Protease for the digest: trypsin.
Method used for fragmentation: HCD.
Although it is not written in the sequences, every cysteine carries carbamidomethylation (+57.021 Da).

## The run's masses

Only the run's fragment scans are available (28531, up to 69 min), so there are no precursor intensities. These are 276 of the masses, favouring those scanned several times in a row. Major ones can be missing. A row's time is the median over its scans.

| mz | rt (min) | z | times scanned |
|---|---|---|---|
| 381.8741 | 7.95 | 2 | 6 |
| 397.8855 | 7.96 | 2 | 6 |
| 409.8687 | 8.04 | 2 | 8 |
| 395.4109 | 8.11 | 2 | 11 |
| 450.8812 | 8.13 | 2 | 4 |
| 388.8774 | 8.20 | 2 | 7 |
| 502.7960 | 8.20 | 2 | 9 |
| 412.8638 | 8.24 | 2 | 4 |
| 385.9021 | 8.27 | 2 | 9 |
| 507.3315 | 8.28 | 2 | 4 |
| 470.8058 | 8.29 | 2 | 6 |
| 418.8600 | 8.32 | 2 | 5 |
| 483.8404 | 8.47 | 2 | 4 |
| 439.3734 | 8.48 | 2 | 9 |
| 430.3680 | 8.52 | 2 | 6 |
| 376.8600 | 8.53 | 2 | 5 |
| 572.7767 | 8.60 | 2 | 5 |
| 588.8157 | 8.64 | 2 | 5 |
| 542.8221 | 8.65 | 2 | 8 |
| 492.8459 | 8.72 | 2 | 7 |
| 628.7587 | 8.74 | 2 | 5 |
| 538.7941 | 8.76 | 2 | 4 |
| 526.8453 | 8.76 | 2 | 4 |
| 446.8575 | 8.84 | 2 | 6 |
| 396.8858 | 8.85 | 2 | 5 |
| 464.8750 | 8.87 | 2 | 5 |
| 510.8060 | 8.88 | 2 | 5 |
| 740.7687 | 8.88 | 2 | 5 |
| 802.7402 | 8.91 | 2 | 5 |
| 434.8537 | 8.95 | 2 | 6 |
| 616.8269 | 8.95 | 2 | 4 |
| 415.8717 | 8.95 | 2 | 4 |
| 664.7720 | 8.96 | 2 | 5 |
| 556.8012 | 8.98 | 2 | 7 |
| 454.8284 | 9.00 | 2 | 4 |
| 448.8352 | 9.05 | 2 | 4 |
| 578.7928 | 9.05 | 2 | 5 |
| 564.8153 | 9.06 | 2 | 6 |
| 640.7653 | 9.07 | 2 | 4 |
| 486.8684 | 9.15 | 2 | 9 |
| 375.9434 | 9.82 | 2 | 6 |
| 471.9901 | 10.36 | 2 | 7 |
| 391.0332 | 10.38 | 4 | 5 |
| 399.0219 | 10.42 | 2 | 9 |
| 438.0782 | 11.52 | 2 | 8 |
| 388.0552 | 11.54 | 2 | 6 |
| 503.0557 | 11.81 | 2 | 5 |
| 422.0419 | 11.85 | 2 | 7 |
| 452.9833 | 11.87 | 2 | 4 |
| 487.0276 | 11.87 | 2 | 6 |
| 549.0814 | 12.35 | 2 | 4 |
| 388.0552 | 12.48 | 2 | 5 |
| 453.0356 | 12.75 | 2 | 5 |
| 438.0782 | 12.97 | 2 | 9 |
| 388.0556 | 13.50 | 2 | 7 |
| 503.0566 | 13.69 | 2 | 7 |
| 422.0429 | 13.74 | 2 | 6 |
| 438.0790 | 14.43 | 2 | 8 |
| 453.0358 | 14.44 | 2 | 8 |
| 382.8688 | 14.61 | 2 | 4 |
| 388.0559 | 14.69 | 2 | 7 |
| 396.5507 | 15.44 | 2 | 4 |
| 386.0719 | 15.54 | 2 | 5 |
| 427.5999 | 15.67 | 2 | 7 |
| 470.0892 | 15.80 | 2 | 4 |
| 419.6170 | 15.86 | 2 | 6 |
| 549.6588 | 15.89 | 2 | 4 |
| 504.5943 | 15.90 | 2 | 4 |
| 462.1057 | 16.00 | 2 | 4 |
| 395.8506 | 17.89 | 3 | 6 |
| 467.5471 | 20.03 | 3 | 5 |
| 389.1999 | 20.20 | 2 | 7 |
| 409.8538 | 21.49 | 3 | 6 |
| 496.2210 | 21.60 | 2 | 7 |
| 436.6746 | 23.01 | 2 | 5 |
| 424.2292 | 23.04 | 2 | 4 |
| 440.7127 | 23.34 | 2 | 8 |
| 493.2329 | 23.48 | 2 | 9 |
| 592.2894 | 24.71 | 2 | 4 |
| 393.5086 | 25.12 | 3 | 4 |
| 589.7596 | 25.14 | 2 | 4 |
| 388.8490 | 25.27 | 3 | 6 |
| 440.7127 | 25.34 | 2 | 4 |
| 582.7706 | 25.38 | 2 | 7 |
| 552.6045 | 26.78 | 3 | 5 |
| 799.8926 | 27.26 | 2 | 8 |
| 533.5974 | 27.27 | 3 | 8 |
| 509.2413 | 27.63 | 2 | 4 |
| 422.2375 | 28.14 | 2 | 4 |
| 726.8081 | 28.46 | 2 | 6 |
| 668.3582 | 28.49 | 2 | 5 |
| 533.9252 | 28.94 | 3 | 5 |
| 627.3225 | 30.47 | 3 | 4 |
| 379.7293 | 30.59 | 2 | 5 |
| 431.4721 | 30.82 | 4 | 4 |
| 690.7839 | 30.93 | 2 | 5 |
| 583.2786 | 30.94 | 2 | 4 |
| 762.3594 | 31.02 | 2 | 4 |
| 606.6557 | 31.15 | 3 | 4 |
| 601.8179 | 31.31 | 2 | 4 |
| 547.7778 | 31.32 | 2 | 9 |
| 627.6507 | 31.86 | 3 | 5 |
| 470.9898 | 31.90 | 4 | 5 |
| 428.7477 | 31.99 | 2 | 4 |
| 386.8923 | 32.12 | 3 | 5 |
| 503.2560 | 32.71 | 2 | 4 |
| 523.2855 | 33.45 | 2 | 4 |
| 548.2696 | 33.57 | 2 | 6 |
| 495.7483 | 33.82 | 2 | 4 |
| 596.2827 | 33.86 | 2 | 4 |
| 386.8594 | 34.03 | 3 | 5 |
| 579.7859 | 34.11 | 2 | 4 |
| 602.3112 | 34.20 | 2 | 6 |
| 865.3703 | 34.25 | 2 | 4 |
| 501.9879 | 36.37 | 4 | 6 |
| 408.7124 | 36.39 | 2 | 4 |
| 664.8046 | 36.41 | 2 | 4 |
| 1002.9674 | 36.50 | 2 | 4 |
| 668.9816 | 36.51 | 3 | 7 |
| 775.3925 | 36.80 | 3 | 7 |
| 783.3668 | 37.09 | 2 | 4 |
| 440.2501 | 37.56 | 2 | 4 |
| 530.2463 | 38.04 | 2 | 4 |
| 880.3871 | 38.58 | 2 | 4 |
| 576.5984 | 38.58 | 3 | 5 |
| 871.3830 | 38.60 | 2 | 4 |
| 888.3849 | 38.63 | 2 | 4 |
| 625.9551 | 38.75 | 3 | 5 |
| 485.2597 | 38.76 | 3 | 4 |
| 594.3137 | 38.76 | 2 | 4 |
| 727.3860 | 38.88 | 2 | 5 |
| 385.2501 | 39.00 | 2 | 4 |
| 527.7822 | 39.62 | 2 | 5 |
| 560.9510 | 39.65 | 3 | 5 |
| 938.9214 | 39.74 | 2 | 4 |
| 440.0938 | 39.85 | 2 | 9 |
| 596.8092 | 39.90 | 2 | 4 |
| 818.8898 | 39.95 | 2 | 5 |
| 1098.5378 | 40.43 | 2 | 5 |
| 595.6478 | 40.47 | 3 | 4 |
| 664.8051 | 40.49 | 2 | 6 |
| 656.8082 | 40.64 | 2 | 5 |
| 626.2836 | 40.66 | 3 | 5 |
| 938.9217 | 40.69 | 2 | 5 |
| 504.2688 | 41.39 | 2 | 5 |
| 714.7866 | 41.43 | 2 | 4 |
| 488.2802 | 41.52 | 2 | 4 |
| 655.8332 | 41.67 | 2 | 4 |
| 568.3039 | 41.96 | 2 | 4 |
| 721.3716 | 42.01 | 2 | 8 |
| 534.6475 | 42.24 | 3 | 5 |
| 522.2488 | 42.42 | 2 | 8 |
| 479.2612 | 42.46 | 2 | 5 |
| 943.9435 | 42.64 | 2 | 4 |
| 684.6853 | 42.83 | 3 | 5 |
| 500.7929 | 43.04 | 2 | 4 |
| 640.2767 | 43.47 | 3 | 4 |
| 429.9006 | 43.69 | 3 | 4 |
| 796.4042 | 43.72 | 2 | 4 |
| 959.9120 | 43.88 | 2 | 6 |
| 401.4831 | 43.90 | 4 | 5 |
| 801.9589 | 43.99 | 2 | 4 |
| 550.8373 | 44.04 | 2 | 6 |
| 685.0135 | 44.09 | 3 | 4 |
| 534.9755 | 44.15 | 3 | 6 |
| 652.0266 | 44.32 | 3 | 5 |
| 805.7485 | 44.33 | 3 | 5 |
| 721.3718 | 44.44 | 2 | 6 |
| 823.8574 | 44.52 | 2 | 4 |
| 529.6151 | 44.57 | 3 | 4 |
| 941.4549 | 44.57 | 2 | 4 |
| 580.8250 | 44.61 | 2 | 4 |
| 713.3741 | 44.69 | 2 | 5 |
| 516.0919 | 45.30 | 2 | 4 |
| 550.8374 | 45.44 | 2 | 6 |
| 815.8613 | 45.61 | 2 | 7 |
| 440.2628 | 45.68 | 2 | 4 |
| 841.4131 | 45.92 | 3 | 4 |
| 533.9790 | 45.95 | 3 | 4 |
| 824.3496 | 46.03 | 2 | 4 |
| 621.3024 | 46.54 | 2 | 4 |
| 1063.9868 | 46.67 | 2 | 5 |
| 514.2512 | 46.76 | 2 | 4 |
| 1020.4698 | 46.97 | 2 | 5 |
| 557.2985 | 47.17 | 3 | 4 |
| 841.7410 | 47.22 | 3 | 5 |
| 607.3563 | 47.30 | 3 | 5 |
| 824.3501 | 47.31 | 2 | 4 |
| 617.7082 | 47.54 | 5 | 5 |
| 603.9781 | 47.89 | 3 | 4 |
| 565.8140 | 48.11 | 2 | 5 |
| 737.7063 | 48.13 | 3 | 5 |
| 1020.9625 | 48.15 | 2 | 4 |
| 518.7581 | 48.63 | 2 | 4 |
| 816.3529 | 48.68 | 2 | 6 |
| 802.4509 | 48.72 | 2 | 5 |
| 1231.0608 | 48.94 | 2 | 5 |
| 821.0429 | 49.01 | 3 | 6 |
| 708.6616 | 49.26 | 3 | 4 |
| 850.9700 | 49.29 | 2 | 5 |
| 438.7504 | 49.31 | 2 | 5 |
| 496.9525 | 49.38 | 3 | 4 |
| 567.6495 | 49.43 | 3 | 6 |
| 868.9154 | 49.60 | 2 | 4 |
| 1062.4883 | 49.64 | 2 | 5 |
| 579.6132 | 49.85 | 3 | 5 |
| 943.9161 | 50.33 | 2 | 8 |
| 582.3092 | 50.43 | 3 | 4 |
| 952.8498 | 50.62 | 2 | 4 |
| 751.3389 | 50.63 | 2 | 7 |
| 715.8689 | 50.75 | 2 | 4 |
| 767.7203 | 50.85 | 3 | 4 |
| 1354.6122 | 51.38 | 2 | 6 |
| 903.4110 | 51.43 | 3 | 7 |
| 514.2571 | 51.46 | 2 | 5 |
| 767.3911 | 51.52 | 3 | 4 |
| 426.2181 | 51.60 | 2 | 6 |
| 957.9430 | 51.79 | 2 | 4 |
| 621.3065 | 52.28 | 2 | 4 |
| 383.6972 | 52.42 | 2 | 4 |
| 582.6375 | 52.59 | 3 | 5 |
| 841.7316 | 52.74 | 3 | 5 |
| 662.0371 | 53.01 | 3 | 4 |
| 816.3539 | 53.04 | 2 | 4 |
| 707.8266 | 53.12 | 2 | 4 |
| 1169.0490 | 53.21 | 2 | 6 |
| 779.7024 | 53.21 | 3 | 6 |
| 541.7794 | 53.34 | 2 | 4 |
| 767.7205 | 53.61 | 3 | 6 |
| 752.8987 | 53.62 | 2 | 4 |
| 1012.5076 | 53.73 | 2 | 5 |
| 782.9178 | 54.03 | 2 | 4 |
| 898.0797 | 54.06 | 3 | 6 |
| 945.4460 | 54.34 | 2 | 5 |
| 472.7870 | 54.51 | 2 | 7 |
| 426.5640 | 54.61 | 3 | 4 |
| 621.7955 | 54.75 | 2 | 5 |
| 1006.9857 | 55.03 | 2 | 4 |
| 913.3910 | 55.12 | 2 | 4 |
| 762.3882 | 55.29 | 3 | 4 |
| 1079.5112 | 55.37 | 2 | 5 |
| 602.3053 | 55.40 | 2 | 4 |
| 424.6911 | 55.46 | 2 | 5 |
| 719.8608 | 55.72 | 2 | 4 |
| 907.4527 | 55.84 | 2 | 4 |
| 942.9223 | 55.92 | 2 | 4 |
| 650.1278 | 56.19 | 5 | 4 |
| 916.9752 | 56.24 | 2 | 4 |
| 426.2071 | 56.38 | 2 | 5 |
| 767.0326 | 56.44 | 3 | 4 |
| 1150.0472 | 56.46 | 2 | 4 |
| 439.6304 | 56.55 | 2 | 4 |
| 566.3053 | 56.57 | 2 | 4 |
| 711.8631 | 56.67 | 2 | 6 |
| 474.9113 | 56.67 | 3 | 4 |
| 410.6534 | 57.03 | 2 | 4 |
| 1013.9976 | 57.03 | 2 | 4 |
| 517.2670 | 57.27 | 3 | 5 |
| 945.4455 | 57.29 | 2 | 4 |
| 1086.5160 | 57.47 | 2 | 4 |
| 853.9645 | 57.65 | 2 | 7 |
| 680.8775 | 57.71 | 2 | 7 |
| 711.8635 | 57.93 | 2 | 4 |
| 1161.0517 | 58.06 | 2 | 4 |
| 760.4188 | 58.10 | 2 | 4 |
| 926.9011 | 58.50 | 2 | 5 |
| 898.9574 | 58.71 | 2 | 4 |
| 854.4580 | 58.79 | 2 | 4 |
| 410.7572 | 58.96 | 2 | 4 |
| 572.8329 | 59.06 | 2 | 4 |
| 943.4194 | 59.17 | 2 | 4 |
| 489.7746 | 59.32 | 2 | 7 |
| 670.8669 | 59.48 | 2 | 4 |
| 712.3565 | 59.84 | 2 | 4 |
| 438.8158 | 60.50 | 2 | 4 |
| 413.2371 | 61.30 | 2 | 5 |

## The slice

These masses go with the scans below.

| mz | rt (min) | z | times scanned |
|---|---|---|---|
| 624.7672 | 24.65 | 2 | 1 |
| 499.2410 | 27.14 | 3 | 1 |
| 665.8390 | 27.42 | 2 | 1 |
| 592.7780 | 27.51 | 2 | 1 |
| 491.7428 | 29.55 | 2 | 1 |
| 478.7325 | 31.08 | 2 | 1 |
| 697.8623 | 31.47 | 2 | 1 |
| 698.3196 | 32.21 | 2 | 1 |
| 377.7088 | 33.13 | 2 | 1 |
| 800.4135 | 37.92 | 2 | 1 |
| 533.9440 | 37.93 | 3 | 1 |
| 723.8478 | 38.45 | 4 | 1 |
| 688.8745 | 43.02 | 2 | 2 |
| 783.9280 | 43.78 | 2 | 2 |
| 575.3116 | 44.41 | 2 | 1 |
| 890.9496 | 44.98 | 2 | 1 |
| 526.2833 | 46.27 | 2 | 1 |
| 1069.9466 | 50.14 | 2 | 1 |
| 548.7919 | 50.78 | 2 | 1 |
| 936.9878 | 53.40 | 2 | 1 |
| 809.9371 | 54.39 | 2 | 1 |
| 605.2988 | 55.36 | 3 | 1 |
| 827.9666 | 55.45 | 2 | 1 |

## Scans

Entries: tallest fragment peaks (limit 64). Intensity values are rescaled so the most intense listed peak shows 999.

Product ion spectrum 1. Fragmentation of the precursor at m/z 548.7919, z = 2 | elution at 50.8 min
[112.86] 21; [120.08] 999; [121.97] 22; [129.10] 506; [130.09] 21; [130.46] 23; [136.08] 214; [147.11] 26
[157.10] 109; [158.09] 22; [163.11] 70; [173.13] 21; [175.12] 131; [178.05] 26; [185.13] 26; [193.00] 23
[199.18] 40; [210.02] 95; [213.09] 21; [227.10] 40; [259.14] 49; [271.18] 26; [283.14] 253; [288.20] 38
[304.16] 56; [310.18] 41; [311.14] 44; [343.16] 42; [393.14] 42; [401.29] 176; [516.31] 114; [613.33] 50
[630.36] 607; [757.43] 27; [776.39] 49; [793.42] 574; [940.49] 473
Assignments: [(175.12, "y1 +R"), (288.20, "y2 +L"), (401.29, "y3 +L"), (516.31, "y4 +D"), (630.36, "y5 +N"), (793.42, "y6 +Y"), (940.49, "y7 +F"), (157.10, "b2 +GV"), (304.16, "b3 +F"), (158.09, "y1-NH3"), (271.18, "y2-NH3"), (613.33, "y5-NH3"), (776.39, "y6-NH3"), (129.10, "a2"), (283.14, "int. FY-CO"), (311.14, "int. FY"), (343.16, "int. NDL"), (393.14, "int. YND"), (120.08, "imm. F"), (136.08, "imm. Y")]
Possible peptides:
1) GVFYNDLLR [80%]
2) GVFYNDILR [20%]
The I/L forms fit the peaks equally well.

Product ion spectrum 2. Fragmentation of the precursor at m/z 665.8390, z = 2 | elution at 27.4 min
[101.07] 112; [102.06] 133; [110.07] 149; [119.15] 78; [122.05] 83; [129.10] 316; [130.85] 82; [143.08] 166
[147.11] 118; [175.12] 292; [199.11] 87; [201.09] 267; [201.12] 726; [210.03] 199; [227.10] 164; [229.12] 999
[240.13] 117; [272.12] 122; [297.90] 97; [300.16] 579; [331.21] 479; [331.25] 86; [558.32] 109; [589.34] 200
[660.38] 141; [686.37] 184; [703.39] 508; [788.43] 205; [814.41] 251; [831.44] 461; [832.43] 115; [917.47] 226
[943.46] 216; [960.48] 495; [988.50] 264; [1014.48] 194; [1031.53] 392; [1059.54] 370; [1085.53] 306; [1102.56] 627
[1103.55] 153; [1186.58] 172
Assignments: [(175.12, "y1 +R"), (331.21, "y3 +GV"), (589.34, "y5 +TR[+0.9840]"), (703.39, "y6 +N"), (831.44, "y7 +Q"), (960.48, "y8 +E"), (1031.53, "y9 +A"), (1102.56, "y10 +A"), (229.12, "b2 +VE"), (300.16, "b3 +A"), (814.41, "y7-NH3"), (943.46, "y8-NH3"), (1014.48, "y9-NH3"), (1085.53, "y10-NH3"), (201.12, "a2"), (143.08, "int. AA"), (201.09, "int. EA"), (272.12, "int. EAA"), (101.07, "imm. Q"), (102.06, "imm. E")]
Possible peptides:
1) VEAAEQNTR[+0.9840]GVR [90%]

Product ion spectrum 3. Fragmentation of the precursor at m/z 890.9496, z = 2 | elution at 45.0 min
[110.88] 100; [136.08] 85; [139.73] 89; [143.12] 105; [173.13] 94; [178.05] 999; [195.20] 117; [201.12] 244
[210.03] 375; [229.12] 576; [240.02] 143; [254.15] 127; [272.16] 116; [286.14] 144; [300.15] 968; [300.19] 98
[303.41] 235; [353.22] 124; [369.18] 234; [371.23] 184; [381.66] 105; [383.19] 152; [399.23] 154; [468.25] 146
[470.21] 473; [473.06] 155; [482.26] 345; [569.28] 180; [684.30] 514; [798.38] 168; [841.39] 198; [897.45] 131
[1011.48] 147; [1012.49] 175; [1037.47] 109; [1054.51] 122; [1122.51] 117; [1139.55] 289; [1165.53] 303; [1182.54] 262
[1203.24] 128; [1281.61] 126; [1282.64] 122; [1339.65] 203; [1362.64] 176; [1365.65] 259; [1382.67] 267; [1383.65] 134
Assignments: [(470.21, "y3 +CYK"), (569.28, "y4 +V"), (684.30, "y5 +D"), (841.39, "y6 +R[+0.9840]"), (1054.51, "y8 +NV"), (1182.54, "y9 +Q"), (1281.61, "y10 +V"), (1382.67, "y11 +T"), (229.12, "b2 +ID"), (300.15, "b3 +A"), (399.23, "b4 +V"), (1037.47, "y8-NH3"), (1165.53, "y9-NH3"), (1365.65, "y11-NH3"), (482.26, "b5-H2O"), (201.12, "a2"), (272.16, "a3"), (371.23, "a4"), (286.14, "int. DAV"), (136.08, "imm. Y")]
Possible peptides:
1) IDAVTVQNVR[+0.9840]DVCYK [90%]

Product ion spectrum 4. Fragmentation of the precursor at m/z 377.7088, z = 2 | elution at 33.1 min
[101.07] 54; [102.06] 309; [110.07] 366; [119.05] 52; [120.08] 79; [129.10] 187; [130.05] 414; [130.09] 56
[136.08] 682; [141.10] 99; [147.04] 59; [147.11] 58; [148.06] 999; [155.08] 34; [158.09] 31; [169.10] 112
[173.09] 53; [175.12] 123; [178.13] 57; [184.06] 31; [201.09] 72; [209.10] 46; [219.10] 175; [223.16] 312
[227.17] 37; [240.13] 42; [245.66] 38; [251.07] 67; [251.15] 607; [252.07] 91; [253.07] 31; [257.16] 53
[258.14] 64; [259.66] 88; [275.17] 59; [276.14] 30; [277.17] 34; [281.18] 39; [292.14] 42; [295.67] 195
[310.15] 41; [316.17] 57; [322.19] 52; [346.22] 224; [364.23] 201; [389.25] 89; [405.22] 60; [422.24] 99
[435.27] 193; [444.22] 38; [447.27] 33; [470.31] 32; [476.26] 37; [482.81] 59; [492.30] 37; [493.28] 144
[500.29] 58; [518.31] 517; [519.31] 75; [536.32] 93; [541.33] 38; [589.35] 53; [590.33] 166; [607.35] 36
Assignments: [(148.06, "y1 +E"), (219.10, "y2 +A"), (251.15, "b2 +HL"), (364.23, "b3 +L"), (435.27, "b4 +A"), (536.32, "b5 +T"), (607.35, "b6 +A"), (130.05, "y1-H2O"), (201.09, "y2-H2O"), (346.22, "b3-H2O"), (518.31, "b5-H2O"), (259.66, "b5-H2O++"), (589.35, "b6-H2O"), (223.16, "a2"), (155.08, "int. AT-H2O"), (173.09, "int. AT"), (227.17, "int. LL"), (102.06, "imm. E"), (110.07, "imm. H")]
Possible peptides:
1) HLLATAE [99%]

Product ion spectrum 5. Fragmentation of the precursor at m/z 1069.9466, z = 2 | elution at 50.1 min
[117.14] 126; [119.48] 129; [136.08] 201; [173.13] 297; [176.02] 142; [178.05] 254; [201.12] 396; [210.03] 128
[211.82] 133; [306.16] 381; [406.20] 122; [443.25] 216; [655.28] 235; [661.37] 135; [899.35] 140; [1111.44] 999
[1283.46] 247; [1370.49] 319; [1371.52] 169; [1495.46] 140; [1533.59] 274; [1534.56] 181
Assignments: [(306.16, "y2 +MR"), (655.28, "y5 +AYD"), (899.35, "y7 +ED"), (1111.44, "y9 +PD"), (1283.46, "y11 +GD"), (1370.49, "y12 +S"), (1533.59, "y13 +Y"), (201.12, "b2 +TV"), (443.25, "b4 +LE"), (173.13, "a2"), (406.20, "int. LEY"), (136.08, "imm. Y")]
Possible peptides:
1) TVLEYYSGDPDEDAYDMR [99%]

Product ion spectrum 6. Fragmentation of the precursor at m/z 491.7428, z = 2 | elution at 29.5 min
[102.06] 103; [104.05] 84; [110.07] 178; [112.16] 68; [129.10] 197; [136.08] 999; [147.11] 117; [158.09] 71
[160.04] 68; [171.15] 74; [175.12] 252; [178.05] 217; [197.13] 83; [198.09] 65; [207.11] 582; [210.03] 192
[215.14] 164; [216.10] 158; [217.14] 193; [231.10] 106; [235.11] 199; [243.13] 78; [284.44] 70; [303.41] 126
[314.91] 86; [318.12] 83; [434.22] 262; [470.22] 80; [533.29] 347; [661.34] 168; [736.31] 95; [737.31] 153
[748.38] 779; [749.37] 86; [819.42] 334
Assignments: [(175.12, "y1 +R"), (434.22, "y3 +VC"), (533.29, "y4 +V"), (661.34, "y5 +Q"), (748.38, "y6 +S"), (819.42, "y7 +A"), (235.11, "b2 +YA"), (158.09, "y1-NH3"), (318.12, "y2-NH3"), (207.11, "a2"), (198.09, "int. SQ-H2O"), (216.10, "int. SQ"), (136.08, "imm. Y")]
Possible peptides:
1) YASQVVCR [99%]

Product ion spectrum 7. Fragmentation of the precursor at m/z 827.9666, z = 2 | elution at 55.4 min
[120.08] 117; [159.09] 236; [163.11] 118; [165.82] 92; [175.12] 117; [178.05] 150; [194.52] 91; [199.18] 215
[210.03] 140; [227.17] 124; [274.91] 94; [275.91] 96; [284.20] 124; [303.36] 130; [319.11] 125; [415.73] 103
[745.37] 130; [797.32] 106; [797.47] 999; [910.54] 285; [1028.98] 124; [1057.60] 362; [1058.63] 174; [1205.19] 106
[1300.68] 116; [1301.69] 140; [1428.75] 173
Assignments: [(175.12, "y1 +R"), (797.47, "y7"), (910.54, "y8 +L"), (1057.60, "y9 +F"), (1300.68, "y11 +NE"), (1428.75, "y13 +GA"), (227.17, "b2 +LL"), (284.20, "b3 +G"), (199.18, "a2"), (120.08, "imm. F"), (1301.69, "y11 M+1")]
Possible peptides:
1) LLGANEFLPQNAVLR [99%]

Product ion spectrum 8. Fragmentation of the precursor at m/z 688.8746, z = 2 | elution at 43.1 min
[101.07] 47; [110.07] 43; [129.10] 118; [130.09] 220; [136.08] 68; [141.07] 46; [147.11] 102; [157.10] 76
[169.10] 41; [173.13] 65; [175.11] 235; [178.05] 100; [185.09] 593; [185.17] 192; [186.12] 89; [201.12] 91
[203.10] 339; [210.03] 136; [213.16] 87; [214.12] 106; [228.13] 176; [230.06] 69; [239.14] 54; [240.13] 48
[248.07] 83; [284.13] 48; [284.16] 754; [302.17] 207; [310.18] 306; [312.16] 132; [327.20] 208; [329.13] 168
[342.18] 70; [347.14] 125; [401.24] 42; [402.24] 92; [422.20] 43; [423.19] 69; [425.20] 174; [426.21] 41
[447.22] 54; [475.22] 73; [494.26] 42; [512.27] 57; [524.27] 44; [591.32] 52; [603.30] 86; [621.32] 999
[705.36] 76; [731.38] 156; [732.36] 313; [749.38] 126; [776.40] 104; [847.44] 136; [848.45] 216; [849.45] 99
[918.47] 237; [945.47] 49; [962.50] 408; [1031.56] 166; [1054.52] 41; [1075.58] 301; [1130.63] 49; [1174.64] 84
Assignments: [(147.11, "y1 +K"), (310.18, "y2 +Y"), (425.20, "y3 +D"), (524.27, "y4 +V"), (621.32, "y5 +P"), (749.38, "y6 +Q"), (848.45, "y7 +V"), (962.50, "y8 +N"), (1075.58, "y9 +I"), (1174.64, "y10 +V"), (203.10, "b2 +TT"), (302.17, "b3 +V"), (129.10, "y1-H2O"), (130.09, "y1-NH3"), (731.38, "y6-H2O"), (732.36, "y6-NH3"), (945.47, "y8-NH3"), (185.09, "b2-H2O"), (284.16, "b3-H2O"), (512.27, "b5-NH3"), (175.11, "a2"), (173.13, "int. TV-CO"), (185.17, "int. VI-CO"), (186.12, "int. NV-CO"), (201.12, "int. TV"), (213.16, "int. VI"), (214.12, "int. NV"), (228.13, "int. IN"), (312.16, "int. PVD"), (327.20, "int. VIN"), (342.18, "int. NVQ"), (475.22, "int. PVDY"), (101.07, "imm. Q"), (136.08, "imm. Y")]
Possible peptides:
1) TTVINVQPVDYK [99%]

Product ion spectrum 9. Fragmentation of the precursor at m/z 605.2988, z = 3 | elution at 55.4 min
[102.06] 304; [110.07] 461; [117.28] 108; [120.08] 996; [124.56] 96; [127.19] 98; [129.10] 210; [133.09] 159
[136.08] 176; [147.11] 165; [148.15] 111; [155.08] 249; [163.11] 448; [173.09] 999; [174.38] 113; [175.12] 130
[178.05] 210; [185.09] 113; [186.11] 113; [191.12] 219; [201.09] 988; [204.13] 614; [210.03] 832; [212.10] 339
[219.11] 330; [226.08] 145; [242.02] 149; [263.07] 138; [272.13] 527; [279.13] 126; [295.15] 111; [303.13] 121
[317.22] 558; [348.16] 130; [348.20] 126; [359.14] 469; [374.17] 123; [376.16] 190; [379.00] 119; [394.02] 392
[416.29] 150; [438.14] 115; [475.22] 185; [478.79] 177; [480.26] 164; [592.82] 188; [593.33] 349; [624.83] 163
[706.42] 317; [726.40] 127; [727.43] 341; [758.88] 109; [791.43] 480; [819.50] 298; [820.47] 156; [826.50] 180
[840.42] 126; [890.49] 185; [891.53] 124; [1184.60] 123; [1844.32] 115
Assignments: nothing assigned
Possible peptides: unidentified

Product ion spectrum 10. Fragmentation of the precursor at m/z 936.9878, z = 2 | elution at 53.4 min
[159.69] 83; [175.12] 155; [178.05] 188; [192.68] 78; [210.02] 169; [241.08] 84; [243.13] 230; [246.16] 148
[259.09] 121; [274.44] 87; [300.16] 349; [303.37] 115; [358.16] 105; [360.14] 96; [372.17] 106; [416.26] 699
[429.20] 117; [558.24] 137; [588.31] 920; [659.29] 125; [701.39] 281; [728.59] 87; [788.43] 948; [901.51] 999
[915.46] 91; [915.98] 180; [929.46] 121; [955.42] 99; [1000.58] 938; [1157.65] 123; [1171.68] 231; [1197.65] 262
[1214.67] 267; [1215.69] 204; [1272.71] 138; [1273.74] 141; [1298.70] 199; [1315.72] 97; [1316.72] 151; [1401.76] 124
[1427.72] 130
Assignments: [(175.12, "y1 +R"), (246.16, "y2 +A"), (416.26, "y4 +GI"), (588.31, "y6 +GD"), (701.39, "y7 +I"), (788.43, "y8 +S"), (901.51, "y9 +L"), (1000.58, "y10 +V"), (1157.65, "y11 +R[+0.9840]"), (1315.72, "y13 +TG"), (300.16, "b3 +ADL"), (429.20, "b4 +E"), (558.24, "b5 +E"), (659.29, "b6 +T"), (1197.65, "y12-NH3"), (1298.70, "y13-NH3"), (955.42, "b9-NH3"), (241.08, "int. EE-H2O"), (243.13, "int. LE"), (259.09, "int. EE"), (358.16, "int. DLE"), (360.14, "int. EET"), (372.17, "int. LEE"), (1316.72, "y13 M+1")]
Possible peptides:
1) ADLEETGR[+0.9840]VLSIGDGIAR [90%]

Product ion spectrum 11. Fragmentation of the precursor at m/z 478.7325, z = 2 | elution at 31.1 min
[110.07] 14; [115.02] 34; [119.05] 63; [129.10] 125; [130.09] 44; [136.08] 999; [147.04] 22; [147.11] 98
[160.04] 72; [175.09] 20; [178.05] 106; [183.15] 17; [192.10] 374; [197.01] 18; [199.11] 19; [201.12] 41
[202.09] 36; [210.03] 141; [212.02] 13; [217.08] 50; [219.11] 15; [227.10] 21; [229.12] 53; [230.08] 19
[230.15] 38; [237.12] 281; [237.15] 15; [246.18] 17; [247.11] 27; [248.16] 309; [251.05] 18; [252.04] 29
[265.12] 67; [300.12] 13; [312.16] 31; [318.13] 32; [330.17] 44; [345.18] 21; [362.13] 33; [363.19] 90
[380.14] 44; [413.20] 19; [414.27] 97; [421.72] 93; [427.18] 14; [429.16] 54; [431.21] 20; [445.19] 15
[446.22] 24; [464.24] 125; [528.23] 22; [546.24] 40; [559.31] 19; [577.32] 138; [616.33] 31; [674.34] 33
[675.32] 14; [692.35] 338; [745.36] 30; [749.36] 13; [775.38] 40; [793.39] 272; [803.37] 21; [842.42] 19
Assignments: [(147.11, "y1 +K"), (248.16, "y2 +T"), (363.19, "y3 +D"), (464.24, "y4 +T"), (577.32, "y5 +L"), (692.35, "y6 +D"), (793.39, "y7 +T"), (265.12, "b2 +YT"), (380.14, "b3 +D"), (129.10, "y1-H2O"), (130.09, "y1-NH3"), (230.15, "y2-H2O"), (345.18, "y3-H2O"), (446.22, "y4-H2O"), (559.31, "y5-H2O"), (674.34, "y6-H2O"), (675.32, "y6-NH3"), (775.38, "y7-H2O"), (247.11, "b2-H2O"), (362.13, "b3-H2O"), (237.12, "a2"), (201.12, "int. DL-CO"), (217.08, "int. TD"), (229.12, "int. DL"), (300.12, "int. TDT-H2O"), (312.16, "int. TDL-H2O"), (318.13, "int. TDT"), (330.17, "int. TDL"), (431.21, "int. TDLT"), (445.19, "int. DLTD"), (136.08, "imm. Y")]
Possible peptides:
1) YTDLTDTK [99%]

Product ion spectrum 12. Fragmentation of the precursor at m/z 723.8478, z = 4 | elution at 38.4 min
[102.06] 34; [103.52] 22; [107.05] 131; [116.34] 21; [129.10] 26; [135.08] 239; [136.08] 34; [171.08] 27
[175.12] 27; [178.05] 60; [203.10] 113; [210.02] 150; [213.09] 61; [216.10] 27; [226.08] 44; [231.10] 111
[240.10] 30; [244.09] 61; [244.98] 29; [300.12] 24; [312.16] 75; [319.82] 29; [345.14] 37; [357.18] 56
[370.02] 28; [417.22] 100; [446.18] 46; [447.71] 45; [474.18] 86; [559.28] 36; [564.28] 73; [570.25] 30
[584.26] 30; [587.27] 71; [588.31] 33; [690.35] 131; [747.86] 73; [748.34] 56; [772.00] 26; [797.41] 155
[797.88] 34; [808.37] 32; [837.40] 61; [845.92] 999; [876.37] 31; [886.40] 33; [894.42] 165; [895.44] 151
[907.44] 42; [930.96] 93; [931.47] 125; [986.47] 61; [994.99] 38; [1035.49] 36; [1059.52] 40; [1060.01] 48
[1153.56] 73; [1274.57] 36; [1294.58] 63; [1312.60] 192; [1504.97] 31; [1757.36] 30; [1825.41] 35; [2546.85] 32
Assignments: [(175.12, "y1 +R"), (417.22, "y3 +NQ"), (894.42, "y7"), (447.71, "y7++"), (690.35, "y11++"), (747.86, "y12++ +D"), (845.92, "y14++ +PV"), (564.28, "y14+++"), (895.44, "y15++ +V"), (930.96, "y16++ +A"), (994.99, "y17++ +Q"), (1059.52, "y18++ +E"), (1153.56, "y20++ +ST"), (231.10, "b2 +TE"), (345.14, "b3 +N"), (474.18, "b4 +E"), (587.27, "b5 +I"), (837.40, "y14-NH3++"), (986.47, "y17-NH3++"), (213.09, "b2-H2O"), (570.25, "b5-NH3"), (203.10, "a2"), (216.10, "int. EN-CO"), (226.08, "int. EN-H2O"), (244.09, "int. EN"), (312.16, "int. PVD"), (357.18, "int. NEI"), (102.06, "imm. E"), (931.47, "y16++ M+1")]
Possible peptides:
1) TENEISTEQAVPVDTLRDPQHDNQR [99%]

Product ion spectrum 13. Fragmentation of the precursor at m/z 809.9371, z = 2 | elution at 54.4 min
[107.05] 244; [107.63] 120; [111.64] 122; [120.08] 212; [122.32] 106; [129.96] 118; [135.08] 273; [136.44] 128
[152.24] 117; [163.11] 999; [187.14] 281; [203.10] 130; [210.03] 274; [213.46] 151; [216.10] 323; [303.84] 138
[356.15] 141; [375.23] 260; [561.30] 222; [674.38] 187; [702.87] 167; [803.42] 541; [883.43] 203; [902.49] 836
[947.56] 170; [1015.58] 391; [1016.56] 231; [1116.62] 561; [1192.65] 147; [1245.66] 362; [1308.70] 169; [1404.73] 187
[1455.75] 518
Assignments: [(375.23, "y3 +SIR"), (561.30, "y5 +AD"), (674.38, "y6 +I"), (803.42, "y7 +E"), (902.49, "y8 +V"), (1015.58, "y9 +I"), (1116.62, "y10 +T"), (1245.66, "y11 +E"), (216.10, "b2 +TN")]
Possible peptides:
1) TNRETIVEIADSIR as its M+2 isotope [99%]

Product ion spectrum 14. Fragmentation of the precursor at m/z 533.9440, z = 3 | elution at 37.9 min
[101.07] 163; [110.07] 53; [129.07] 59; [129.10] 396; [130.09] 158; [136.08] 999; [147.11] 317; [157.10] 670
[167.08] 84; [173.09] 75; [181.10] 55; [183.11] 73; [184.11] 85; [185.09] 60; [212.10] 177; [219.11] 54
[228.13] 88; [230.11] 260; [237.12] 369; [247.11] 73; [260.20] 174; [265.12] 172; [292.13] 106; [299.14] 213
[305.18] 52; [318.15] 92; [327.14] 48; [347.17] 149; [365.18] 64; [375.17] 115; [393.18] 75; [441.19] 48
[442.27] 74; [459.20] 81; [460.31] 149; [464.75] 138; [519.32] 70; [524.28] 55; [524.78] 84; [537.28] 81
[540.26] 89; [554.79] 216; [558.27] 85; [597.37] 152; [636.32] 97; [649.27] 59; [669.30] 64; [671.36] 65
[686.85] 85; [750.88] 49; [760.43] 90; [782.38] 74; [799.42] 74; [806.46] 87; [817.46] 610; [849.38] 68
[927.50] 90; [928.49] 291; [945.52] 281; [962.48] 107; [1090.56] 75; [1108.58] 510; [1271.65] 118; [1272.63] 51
Assignments: [(147.11, "y1 +K"), (260.20, "y2 +L"), (460.31, "y4 +TV"), (597.37, "y5 +H"), (760.43, "y6 +Y"), (817.46, "y7 +G"), (945.52, "y8 +Q"), (1108.58, "y9 +Y"), (554.79, "y9++"), (1271.65, "y10 +Y"), (636.32, "y10++"), (686.85, "y11++ +T"), (750.88, "y13++ +GA"), (157.10, "b2 +VG"), (228.13, "b3 +A"), (130.09, "y1-NH3"), (927.50, "y8-H2O"), (928.49, "y8-NH3"), (464.75, "y8-NH3++"), (1090.56, "y9-H2O"), (129.10, "a2"), (129.07, "int. GA"), (173.09, "int. AT"), (212.10, "int. GAT-H2O"), (230.11, "int. GAT"), (237.12, "int. TY-CO"), (247.11, "int. TY-H2O"), (265.12, "int. TY"), (292.13, "int. YQ"), (299.14, "int. YY-CO"), (327.14, "int. YY"), (393.18, "int. GATY"), (459.20, "int. GYHT"), (101.07, "imm. Q"), (110.07, "imm. H"), (136.08, "imm. Y")]
Possible peptides:
1) VGATYYQGYHTVLK [99%]

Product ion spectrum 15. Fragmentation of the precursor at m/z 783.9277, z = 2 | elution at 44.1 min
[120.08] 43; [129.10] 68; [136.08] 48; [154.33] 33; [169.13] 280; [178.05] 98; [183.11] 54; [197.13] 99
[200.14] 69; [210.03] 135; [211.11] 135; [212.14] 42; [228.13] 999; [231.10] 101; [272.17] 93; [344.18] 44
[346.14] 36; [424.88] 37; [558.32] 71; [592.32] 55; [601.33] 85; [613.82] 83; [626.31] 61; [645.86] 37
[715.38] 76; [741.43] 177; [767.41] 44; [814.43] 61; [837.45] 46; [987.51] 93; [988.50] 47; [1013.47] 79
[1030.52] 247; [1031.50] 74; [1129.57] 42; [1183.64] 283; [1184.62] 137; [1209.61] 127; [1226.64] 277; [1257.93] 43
Assignments: [(601.33, "y5"), (715.38, "y6 +N"), (814.43, "y7 +V"), (1030.52, "y9 +SE"), (1129.57, "y10 +V"), (1226.64, "y11 +P"), (613.82, "y11++"), (228.13, "b2 +LN"), (129.10, "y1-H2O"), (1209.61, "y11-NH3"), (211.11, "b2-NH3"), (200.14, "a2"), (169.13, "int. PV-CO"), (197.13, "int. PV"), (626.31, "int. PVSEVN")]
Possible peptides:
1) LNIPVSEVNPR[+0.9840]EAK [85%]
2) none of these [15%]

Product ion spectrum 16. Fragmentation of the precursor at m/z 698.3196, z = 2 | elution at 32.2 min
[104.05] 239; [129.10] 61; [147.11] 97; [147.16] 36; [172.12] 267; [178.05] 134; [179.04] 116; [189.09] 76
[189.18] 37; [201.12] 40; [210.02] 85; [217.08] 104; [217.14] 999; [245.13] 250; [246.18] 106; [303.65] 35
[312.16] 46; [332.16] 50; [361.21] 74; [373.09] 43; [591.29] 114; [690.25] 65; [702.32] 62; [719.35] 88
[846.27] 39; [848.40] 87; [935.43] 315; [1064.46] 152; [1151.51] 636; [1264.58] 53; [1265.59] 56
Assignments: [(147.11, "y1 +K"), (246.18, "y2 +V"), (361.21, "y3 +D"), (591.29, "y5 +TE"), (719.35, "y6 +Q"), (848.40, "y7 +E"), (935.43, "y8 +S"), (1064.46, "y9 +E"), (1151.51, "y10 +S"), (1264.58, "y11 +L"), (245.13, "b2 +ML"), (332.16, "b3 +S"), (129.10, "y1-H2O"), (702.32, "y6-NH3"), (217.14, "a2"), (189.09, "int. SE-CO"), (201.12, "int. LS"), (217.08, "int. SE"), (104.05, "imm. M"), (1265.59, "y11 M+1")]
Possible peptides:
1) MLSESEQTEDVK [99%]

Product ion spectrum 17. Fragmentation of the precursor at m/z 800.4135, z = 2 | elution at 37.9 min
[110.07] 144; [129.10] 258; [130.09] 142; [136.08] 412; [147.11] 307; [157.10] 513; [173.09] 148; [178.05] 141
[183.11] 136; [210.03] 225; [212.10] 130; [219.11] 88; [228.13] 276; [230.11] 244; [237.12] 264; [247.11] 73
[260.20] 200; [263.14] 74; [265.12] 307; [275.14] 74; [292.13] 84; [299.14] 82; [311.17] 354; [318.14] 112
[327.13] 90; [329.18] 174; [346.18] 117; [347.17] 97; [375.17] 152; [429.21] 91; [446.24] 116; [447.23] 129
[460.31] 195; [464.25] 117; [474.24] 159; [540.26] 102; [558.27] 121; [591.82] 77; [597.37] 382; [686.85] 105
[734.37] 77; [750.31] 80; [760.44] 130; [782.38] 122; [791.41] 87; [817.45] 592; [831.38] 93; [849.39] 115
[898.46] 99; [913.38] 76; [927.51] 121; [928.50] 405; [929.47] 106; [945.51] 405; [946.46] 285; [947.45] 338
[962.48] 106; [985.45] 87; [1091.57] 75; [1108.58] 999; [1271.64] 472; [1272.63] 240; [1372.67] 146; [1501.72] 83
The same neutral mass as scan 14, in a different charge state and at about the same time. The peaks in common include that scan's y4, y5, y6, y7, y8, y9, y10 and y11++.
Assignments: [(147.11, "y1 +K"), (260.20, "y2 +L"), (460.31, "y4 +TV"), (597.37, "y5 +H"), (760.44, "y6 +Y"), (817.45, "y7 +G"), (945.51, "y8 +Q"), (1108.58, "y9 +Y"), (1271.64, "y10 +Y"), (1372.67, "y11 +T"), (686.85, "y11++"), (157.10, "b2 +VG"), (228.13, "b3 +A"), (329.18, "b4 +T"), (130.09, "y1-NH3"), (927.51, "y8-H2O"), (928.50, "y8-NH3"), (464.25, "y8-H2O++"), (1091.57, "y9-NH3"), (311.17, "b4-H2O"), (474.24, "b5-H2O"), (985.45, "b9-H2O"), (129.10, "a2"), (791.41, "parent-H2O++"), (173.09, "int. AT"), (212.10, "int. GAT-H2O"), (230.11, "int. GAT"), (237.12, "int. TY-CO"), (247.11, "int. TY-H2O"), (265.12, "int. TY"), (292.13, "int. YQ"), (299.14, "int. YY-CO"), (327.13, "int. YY"), (110.07, "imm. H"), (136.08, "imm. Y")]
Possible peptides:
1) VGATYYQGYHTVLK [99%]

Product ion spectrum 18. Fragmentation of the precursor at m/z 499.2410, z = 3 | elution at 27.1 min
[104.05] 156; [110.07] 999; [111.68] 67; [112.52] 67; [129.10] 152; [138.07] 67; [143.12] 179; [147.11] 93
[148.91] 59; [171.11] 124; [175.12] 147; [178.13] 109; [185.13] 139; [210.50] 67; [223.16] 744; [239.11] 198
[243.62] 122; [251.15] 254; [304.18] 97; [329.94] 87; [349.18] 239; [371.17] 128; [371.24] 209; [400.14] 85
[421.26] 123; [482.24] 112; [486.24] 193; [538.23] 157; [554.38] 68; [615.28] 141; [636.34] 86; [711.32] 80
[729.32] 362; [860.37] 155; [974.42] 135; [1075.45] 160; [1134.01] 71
Assignments: [(175.12, "y1 +R"), (349.18, "y3 +SS"), (486.24, "y4 +H"), (243.62, "y4++"), (615.28, "y5 +E"), (729.32, "y6 +N"), (860.37, "y7 +M"), (974.42, "y8 +N"), (1075.45, "y9 +T"), (538.23, "y9++"), (251.15, "b2 +HI"), (421.26, "b4 +AV"), (636.34, "b6 +TN"), (711.32, "y6-H2O"), (304.18, "b3-H2O"), (223.16, "a2"), (143.12, "int. AV-CO"), (171.11, "int. AV"), (185.13, "int. IA"), (104.05, "imm. M"), (110.07, "imm. H")]
Possible peptides:
1) HIAVTNMNEHSSR [99%]

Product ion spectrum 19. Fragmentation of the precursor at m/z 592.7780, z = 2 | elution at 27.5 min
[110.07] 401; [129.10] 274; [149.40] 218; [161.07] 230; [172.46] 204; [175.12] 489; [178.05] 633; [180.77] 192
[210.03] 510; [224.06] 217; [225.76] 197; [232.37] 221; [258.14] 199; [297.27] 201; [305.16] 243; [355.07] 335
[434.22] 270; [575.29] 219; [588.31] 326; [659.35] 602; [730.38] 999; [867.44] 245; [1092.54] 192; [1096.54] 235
Assignments: [(175.12, "y1 +R"), (588.31, "y6"), (659.35, "y7 +A"), (730.38, "y8 +A"), (867.44, "y9 +H"), (434.22, "y9++"), (161.07, "a2"), (110.07, "imm. H")]
Possible peptides:
1) GMEHAAAAAAER [90%]

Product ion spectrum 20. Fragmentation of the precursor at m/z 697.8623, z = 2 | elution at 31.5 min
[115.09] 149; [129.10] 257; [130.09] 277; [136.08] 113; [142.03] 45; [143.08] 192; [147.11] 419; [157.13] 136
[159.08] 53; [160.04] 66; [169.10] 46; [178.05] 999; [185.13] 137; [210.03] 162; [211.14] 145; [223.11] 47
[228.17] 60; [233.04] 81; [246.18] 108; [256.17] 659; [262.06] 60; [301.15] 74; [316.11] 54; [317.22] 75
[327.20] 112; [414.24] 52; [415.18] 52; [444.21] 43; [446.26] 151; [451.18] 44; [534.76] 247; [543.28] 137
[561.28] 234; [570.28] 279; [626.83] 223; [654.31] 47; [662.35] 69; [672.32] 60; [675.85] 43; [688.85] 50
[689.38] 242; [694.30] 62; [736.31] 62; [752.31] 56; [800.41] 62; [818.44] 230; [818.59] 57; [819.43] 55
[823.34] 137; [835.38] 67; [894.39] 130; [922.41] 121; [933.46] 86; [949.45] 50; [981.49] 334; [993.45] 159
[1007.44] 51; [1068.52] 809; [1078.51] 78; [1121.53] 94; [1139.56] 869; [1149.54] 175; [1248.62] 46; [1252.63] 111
Assignments: [(147.11, "y1 +K"), (246.18, "y2 +V"), (317.22, "y3 +A"), (446.26, "y4 +E"), (561.28, "y5 +D"), (689.38, "y6 +K"), (818.44, "y7 +E"), (981.49, "y8 +Y"), (1068.52, "y9 +S"), (534.76, "y9++"), (1139.56, "y10 +A"), (570.28, "y10++"), (1252.63, "y11 +I"), (626.83, "y11++"), (662.35, "y12++ +A"), (143.08, "b2 +AA"), (256.17, "b3 +I"), (327.20, "b4 +A"), (414.24, "b5 +S"), (949.45, "b9"), (1078.51, "b10 +E"), (1149.54, "b11 +A"), (1248.62, "b12 +V"), (129.10, "y1-H2O"), (130.09, "y1-NH3"), (543.28, "y5-H2O"), (800.41, "y7-H2O"), (1121.53, "y10-H2O"), (115.09, "a2"), (228.17, "a3"), (688.85, "parent-H2O++"), (157.13, "int. AI-CO"), (159.08, "int. AS"), (185.13, "int. AI"), (316.11, "int. DEA"), (415.18, "int. DEAV"), (444.21, "int. KDEA"), (451.18, "int. ASYE"), (136.08, "imm. Y")]
Possible peptides:
1) AAIASYEKDEAVK [99%]

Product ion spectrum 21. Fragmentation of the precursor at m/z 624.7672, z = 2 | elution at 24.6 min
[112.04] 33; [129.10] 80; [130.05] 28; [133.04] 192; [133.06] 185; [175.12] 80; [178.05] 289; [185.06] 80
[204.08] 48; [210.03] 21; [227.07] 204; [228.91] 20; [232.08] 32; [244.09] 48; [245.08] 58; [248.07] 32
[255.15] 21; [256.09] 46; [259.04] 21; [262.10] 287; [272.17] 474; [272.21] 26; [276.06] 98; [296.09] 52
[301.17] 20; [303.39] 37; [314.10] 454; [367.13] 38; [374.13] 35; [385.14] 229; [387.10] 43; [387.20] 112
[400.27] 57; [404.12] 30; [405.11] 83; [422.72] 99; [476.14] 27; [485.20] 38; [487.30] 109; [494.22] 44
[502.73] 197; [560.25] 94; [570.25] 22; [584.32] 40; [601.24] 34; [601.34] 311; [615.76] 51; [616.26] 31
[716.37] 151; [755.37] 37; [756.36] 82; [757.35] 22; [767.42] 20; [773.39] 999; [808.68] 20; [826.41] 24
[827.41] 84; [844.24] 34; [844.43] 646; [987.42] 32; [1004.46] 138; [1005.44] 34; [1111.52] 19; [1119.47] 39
Assignments: [(175.12, "y1 +R"), (272.17, "y2 +P"), (400.27, "y3 +K"), (487.30, "y4 +S"), (601.34, "y5 +N"), (301.17, "y5++"), (716.37, "y6 +D"), (773.39, "y7 +G"), (387.20, "y7++"), (844.43, "y8 +A"), (422.72, "y8++"), (1004.46, "y9 +C"), (502.73, "y9++"), (1119.47, "y10 +D"), (560.25, "y10++"), (130.05, "b1 +[+42.0106]-S"), (245.08, "b2 +D"), (405.11, "b3 +C"), (476.14, "b4 +A"), (255.15, "y2-NH3"), (584.32, "y5-NH3"), (755.37, "y7-H2O"), (756.36, "y7-NH3"), (827.41, "y8-NH3"), (494.22, "y9-NH3++"), (227.07, "b2-H2O"), (387.10, "b3-H2O"), (615.76, "parent-H2O++"), (616.26, "parent-NH3++"), (204.08, "int. CA-CO"), (232.08, "int. CA"), (244.09, "int. AGD"), (248.07, "int. DC-CO"), (276.06, "int. DC"), (374.13, "int. GDNS"), (404.12, "int. DCAG"), (133.04, "imm. C(cam)")]
Possible peptides:
1) [+42.0106]-SDCAGDNSKPR [99%]

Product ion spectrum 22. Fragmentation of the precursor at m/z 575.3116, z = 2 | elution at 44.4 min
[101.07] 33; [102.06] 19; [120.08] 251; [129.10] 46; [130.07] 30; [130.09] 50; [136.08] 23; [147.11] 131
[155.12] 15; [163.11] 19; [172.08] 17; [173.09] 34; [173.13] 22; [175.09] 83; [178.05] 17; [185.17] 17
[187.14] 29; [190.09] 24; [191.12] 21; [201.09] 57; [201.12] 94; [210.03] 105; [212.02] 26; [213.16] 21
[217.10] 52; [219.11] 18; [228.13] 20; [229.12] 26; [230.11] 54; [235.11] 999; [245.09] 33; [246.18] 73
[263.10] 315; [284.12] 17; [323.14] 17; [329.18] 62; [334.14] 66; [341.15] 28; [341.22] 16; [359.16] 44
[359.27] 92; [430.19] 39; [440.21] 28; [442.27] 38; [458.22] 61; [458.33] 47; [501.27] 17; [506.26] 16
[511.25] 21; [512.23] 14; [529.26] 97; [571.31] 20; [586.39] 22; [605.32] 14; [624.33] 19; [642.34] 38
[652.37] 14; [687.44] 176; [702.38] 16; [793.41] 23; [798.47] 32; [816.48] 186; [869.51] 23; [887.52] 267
Assignments: [(147.11, "y1 +K"), (246.18, "y2 +V"), (359.27, "y3 +I"), (458.33, "y4 +V"), (586.39, "y5 +Q"), (687.44, "y6 +T"), (816.48, "y7 +E"), (887.52, "y8 +A"), (263.10, "b2 +DF"), (334.14, "b3 +A"), (129.10, "y1-H2O"), (130.09, "y1-NH3"), (798.47, "y7-H2O"), (869.51, "y8-H2O"), (245.09, "b2-H2O"), (235.11, "a2"), (173.09, "int. AE-CO"), (185.17, "int. VI-CO"), (191.12, "int. FA-CO"), (201.09, "int. AE"), (213.16, "int. VI"), (219.11, "int. FA"), (228.13, "int. QV"), (230.11, "int. TQ"), (329.18, "int. TQV"), (341.15, "int. ETQ-H2O"), (341.22, "int. QVI"), (359.16, "int. ETQ"), (430.19, "int. AETQ"), (442.27, "int. TQVI"), (458.22, "int. ETQV"), (101.07, "imm. Q"), (102.06, "imm. E"), (120.08, "imm. F")]
Possible peptides:
1) DFAETQVIVK [99%]

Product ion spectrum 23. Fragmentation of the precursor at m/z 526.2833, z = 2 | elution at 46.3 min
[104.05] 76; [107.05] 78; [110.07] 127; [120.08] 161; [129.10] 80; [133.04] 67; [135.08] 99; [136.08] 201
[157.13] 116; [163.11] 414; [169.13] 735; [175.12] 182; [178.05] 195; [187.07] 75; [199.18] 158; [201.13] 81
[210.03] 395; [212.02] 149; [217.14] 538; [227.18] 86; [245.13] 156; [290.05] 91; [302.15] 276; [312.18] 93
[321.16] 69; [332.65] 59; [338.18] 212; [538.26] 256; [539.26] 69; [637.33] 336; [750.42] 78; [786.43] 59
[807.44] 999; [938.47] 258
Assignments: [(175.12, "y1 +R"), (338.18, "y2 +Y"), (538.26, "y4 +AE"), (637.33, "y5 +V"), (750.42, "y6 +L"), (807.44, "y7 +G"), (938.47, "y8 +M"), (245.13, "b2 +LM"), (302.15, "b3 +G"), (321.16, "y2-NH3"), (217.14, "a2"), (104.05, "imm. M"), (136.08, "imm. Y")]
Possible peptides:
1) LMGLVAEYR [99%]

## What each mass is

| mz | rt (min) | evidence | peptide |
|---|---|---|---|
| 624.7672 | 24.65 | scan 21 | [+42.0106]-SDCAGDNSKPR |
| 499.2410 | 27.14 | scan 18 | HIAVTNMNEHSSR |
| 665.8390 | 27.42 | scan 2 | VEAAEQNTR[+0.9840]GVR |
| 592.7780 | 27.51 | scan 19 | GMEHAAAAAAER |
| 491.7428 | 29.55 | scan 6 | YASQVVCR |
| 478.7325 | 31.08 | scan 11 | YTDLTDTK |
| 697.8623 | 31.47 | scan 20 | AAIASYEKDEAVK |
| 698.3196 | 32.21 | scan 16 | MLSESEQTEDVK |
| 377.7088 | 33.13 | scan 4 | HLLATAE |
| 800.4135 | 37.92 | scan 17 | VGATYYQGYHTVLK |
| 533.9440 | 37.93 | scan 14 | VGATYYQGYHTVLK |
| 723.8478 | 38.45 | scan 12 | TENEISTEQAVPVDTLRDPQHDNQR |
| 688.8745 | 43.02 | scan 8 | TTVINVQPVDYK |
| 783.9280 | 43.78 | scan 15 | LNIPVSEVNPR[+0.9840]EAK |
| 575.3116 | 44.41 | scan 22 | DFAETQVIVK |
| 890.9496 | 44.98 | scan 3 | IDAVTVQNVR[+0.9840]DVCYK |
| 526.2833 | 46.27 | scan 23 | LMGLVAEYR |
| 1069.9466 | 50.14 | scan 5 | TVLEYYSGDPDEDAYDMR |
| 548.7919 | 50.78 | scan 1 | GVFYNDLLR (I or L uncertain) |
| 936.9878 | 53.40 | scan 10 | ADLEETGR[+0.9840]VLSIGDGIAR |
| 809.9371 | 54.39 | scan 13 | TNRETIVEIADSIR as its M+2 isotope |
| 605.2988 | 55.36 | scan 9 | no label |
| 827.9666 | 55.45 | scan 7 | LLGANEFLPQNAVLR |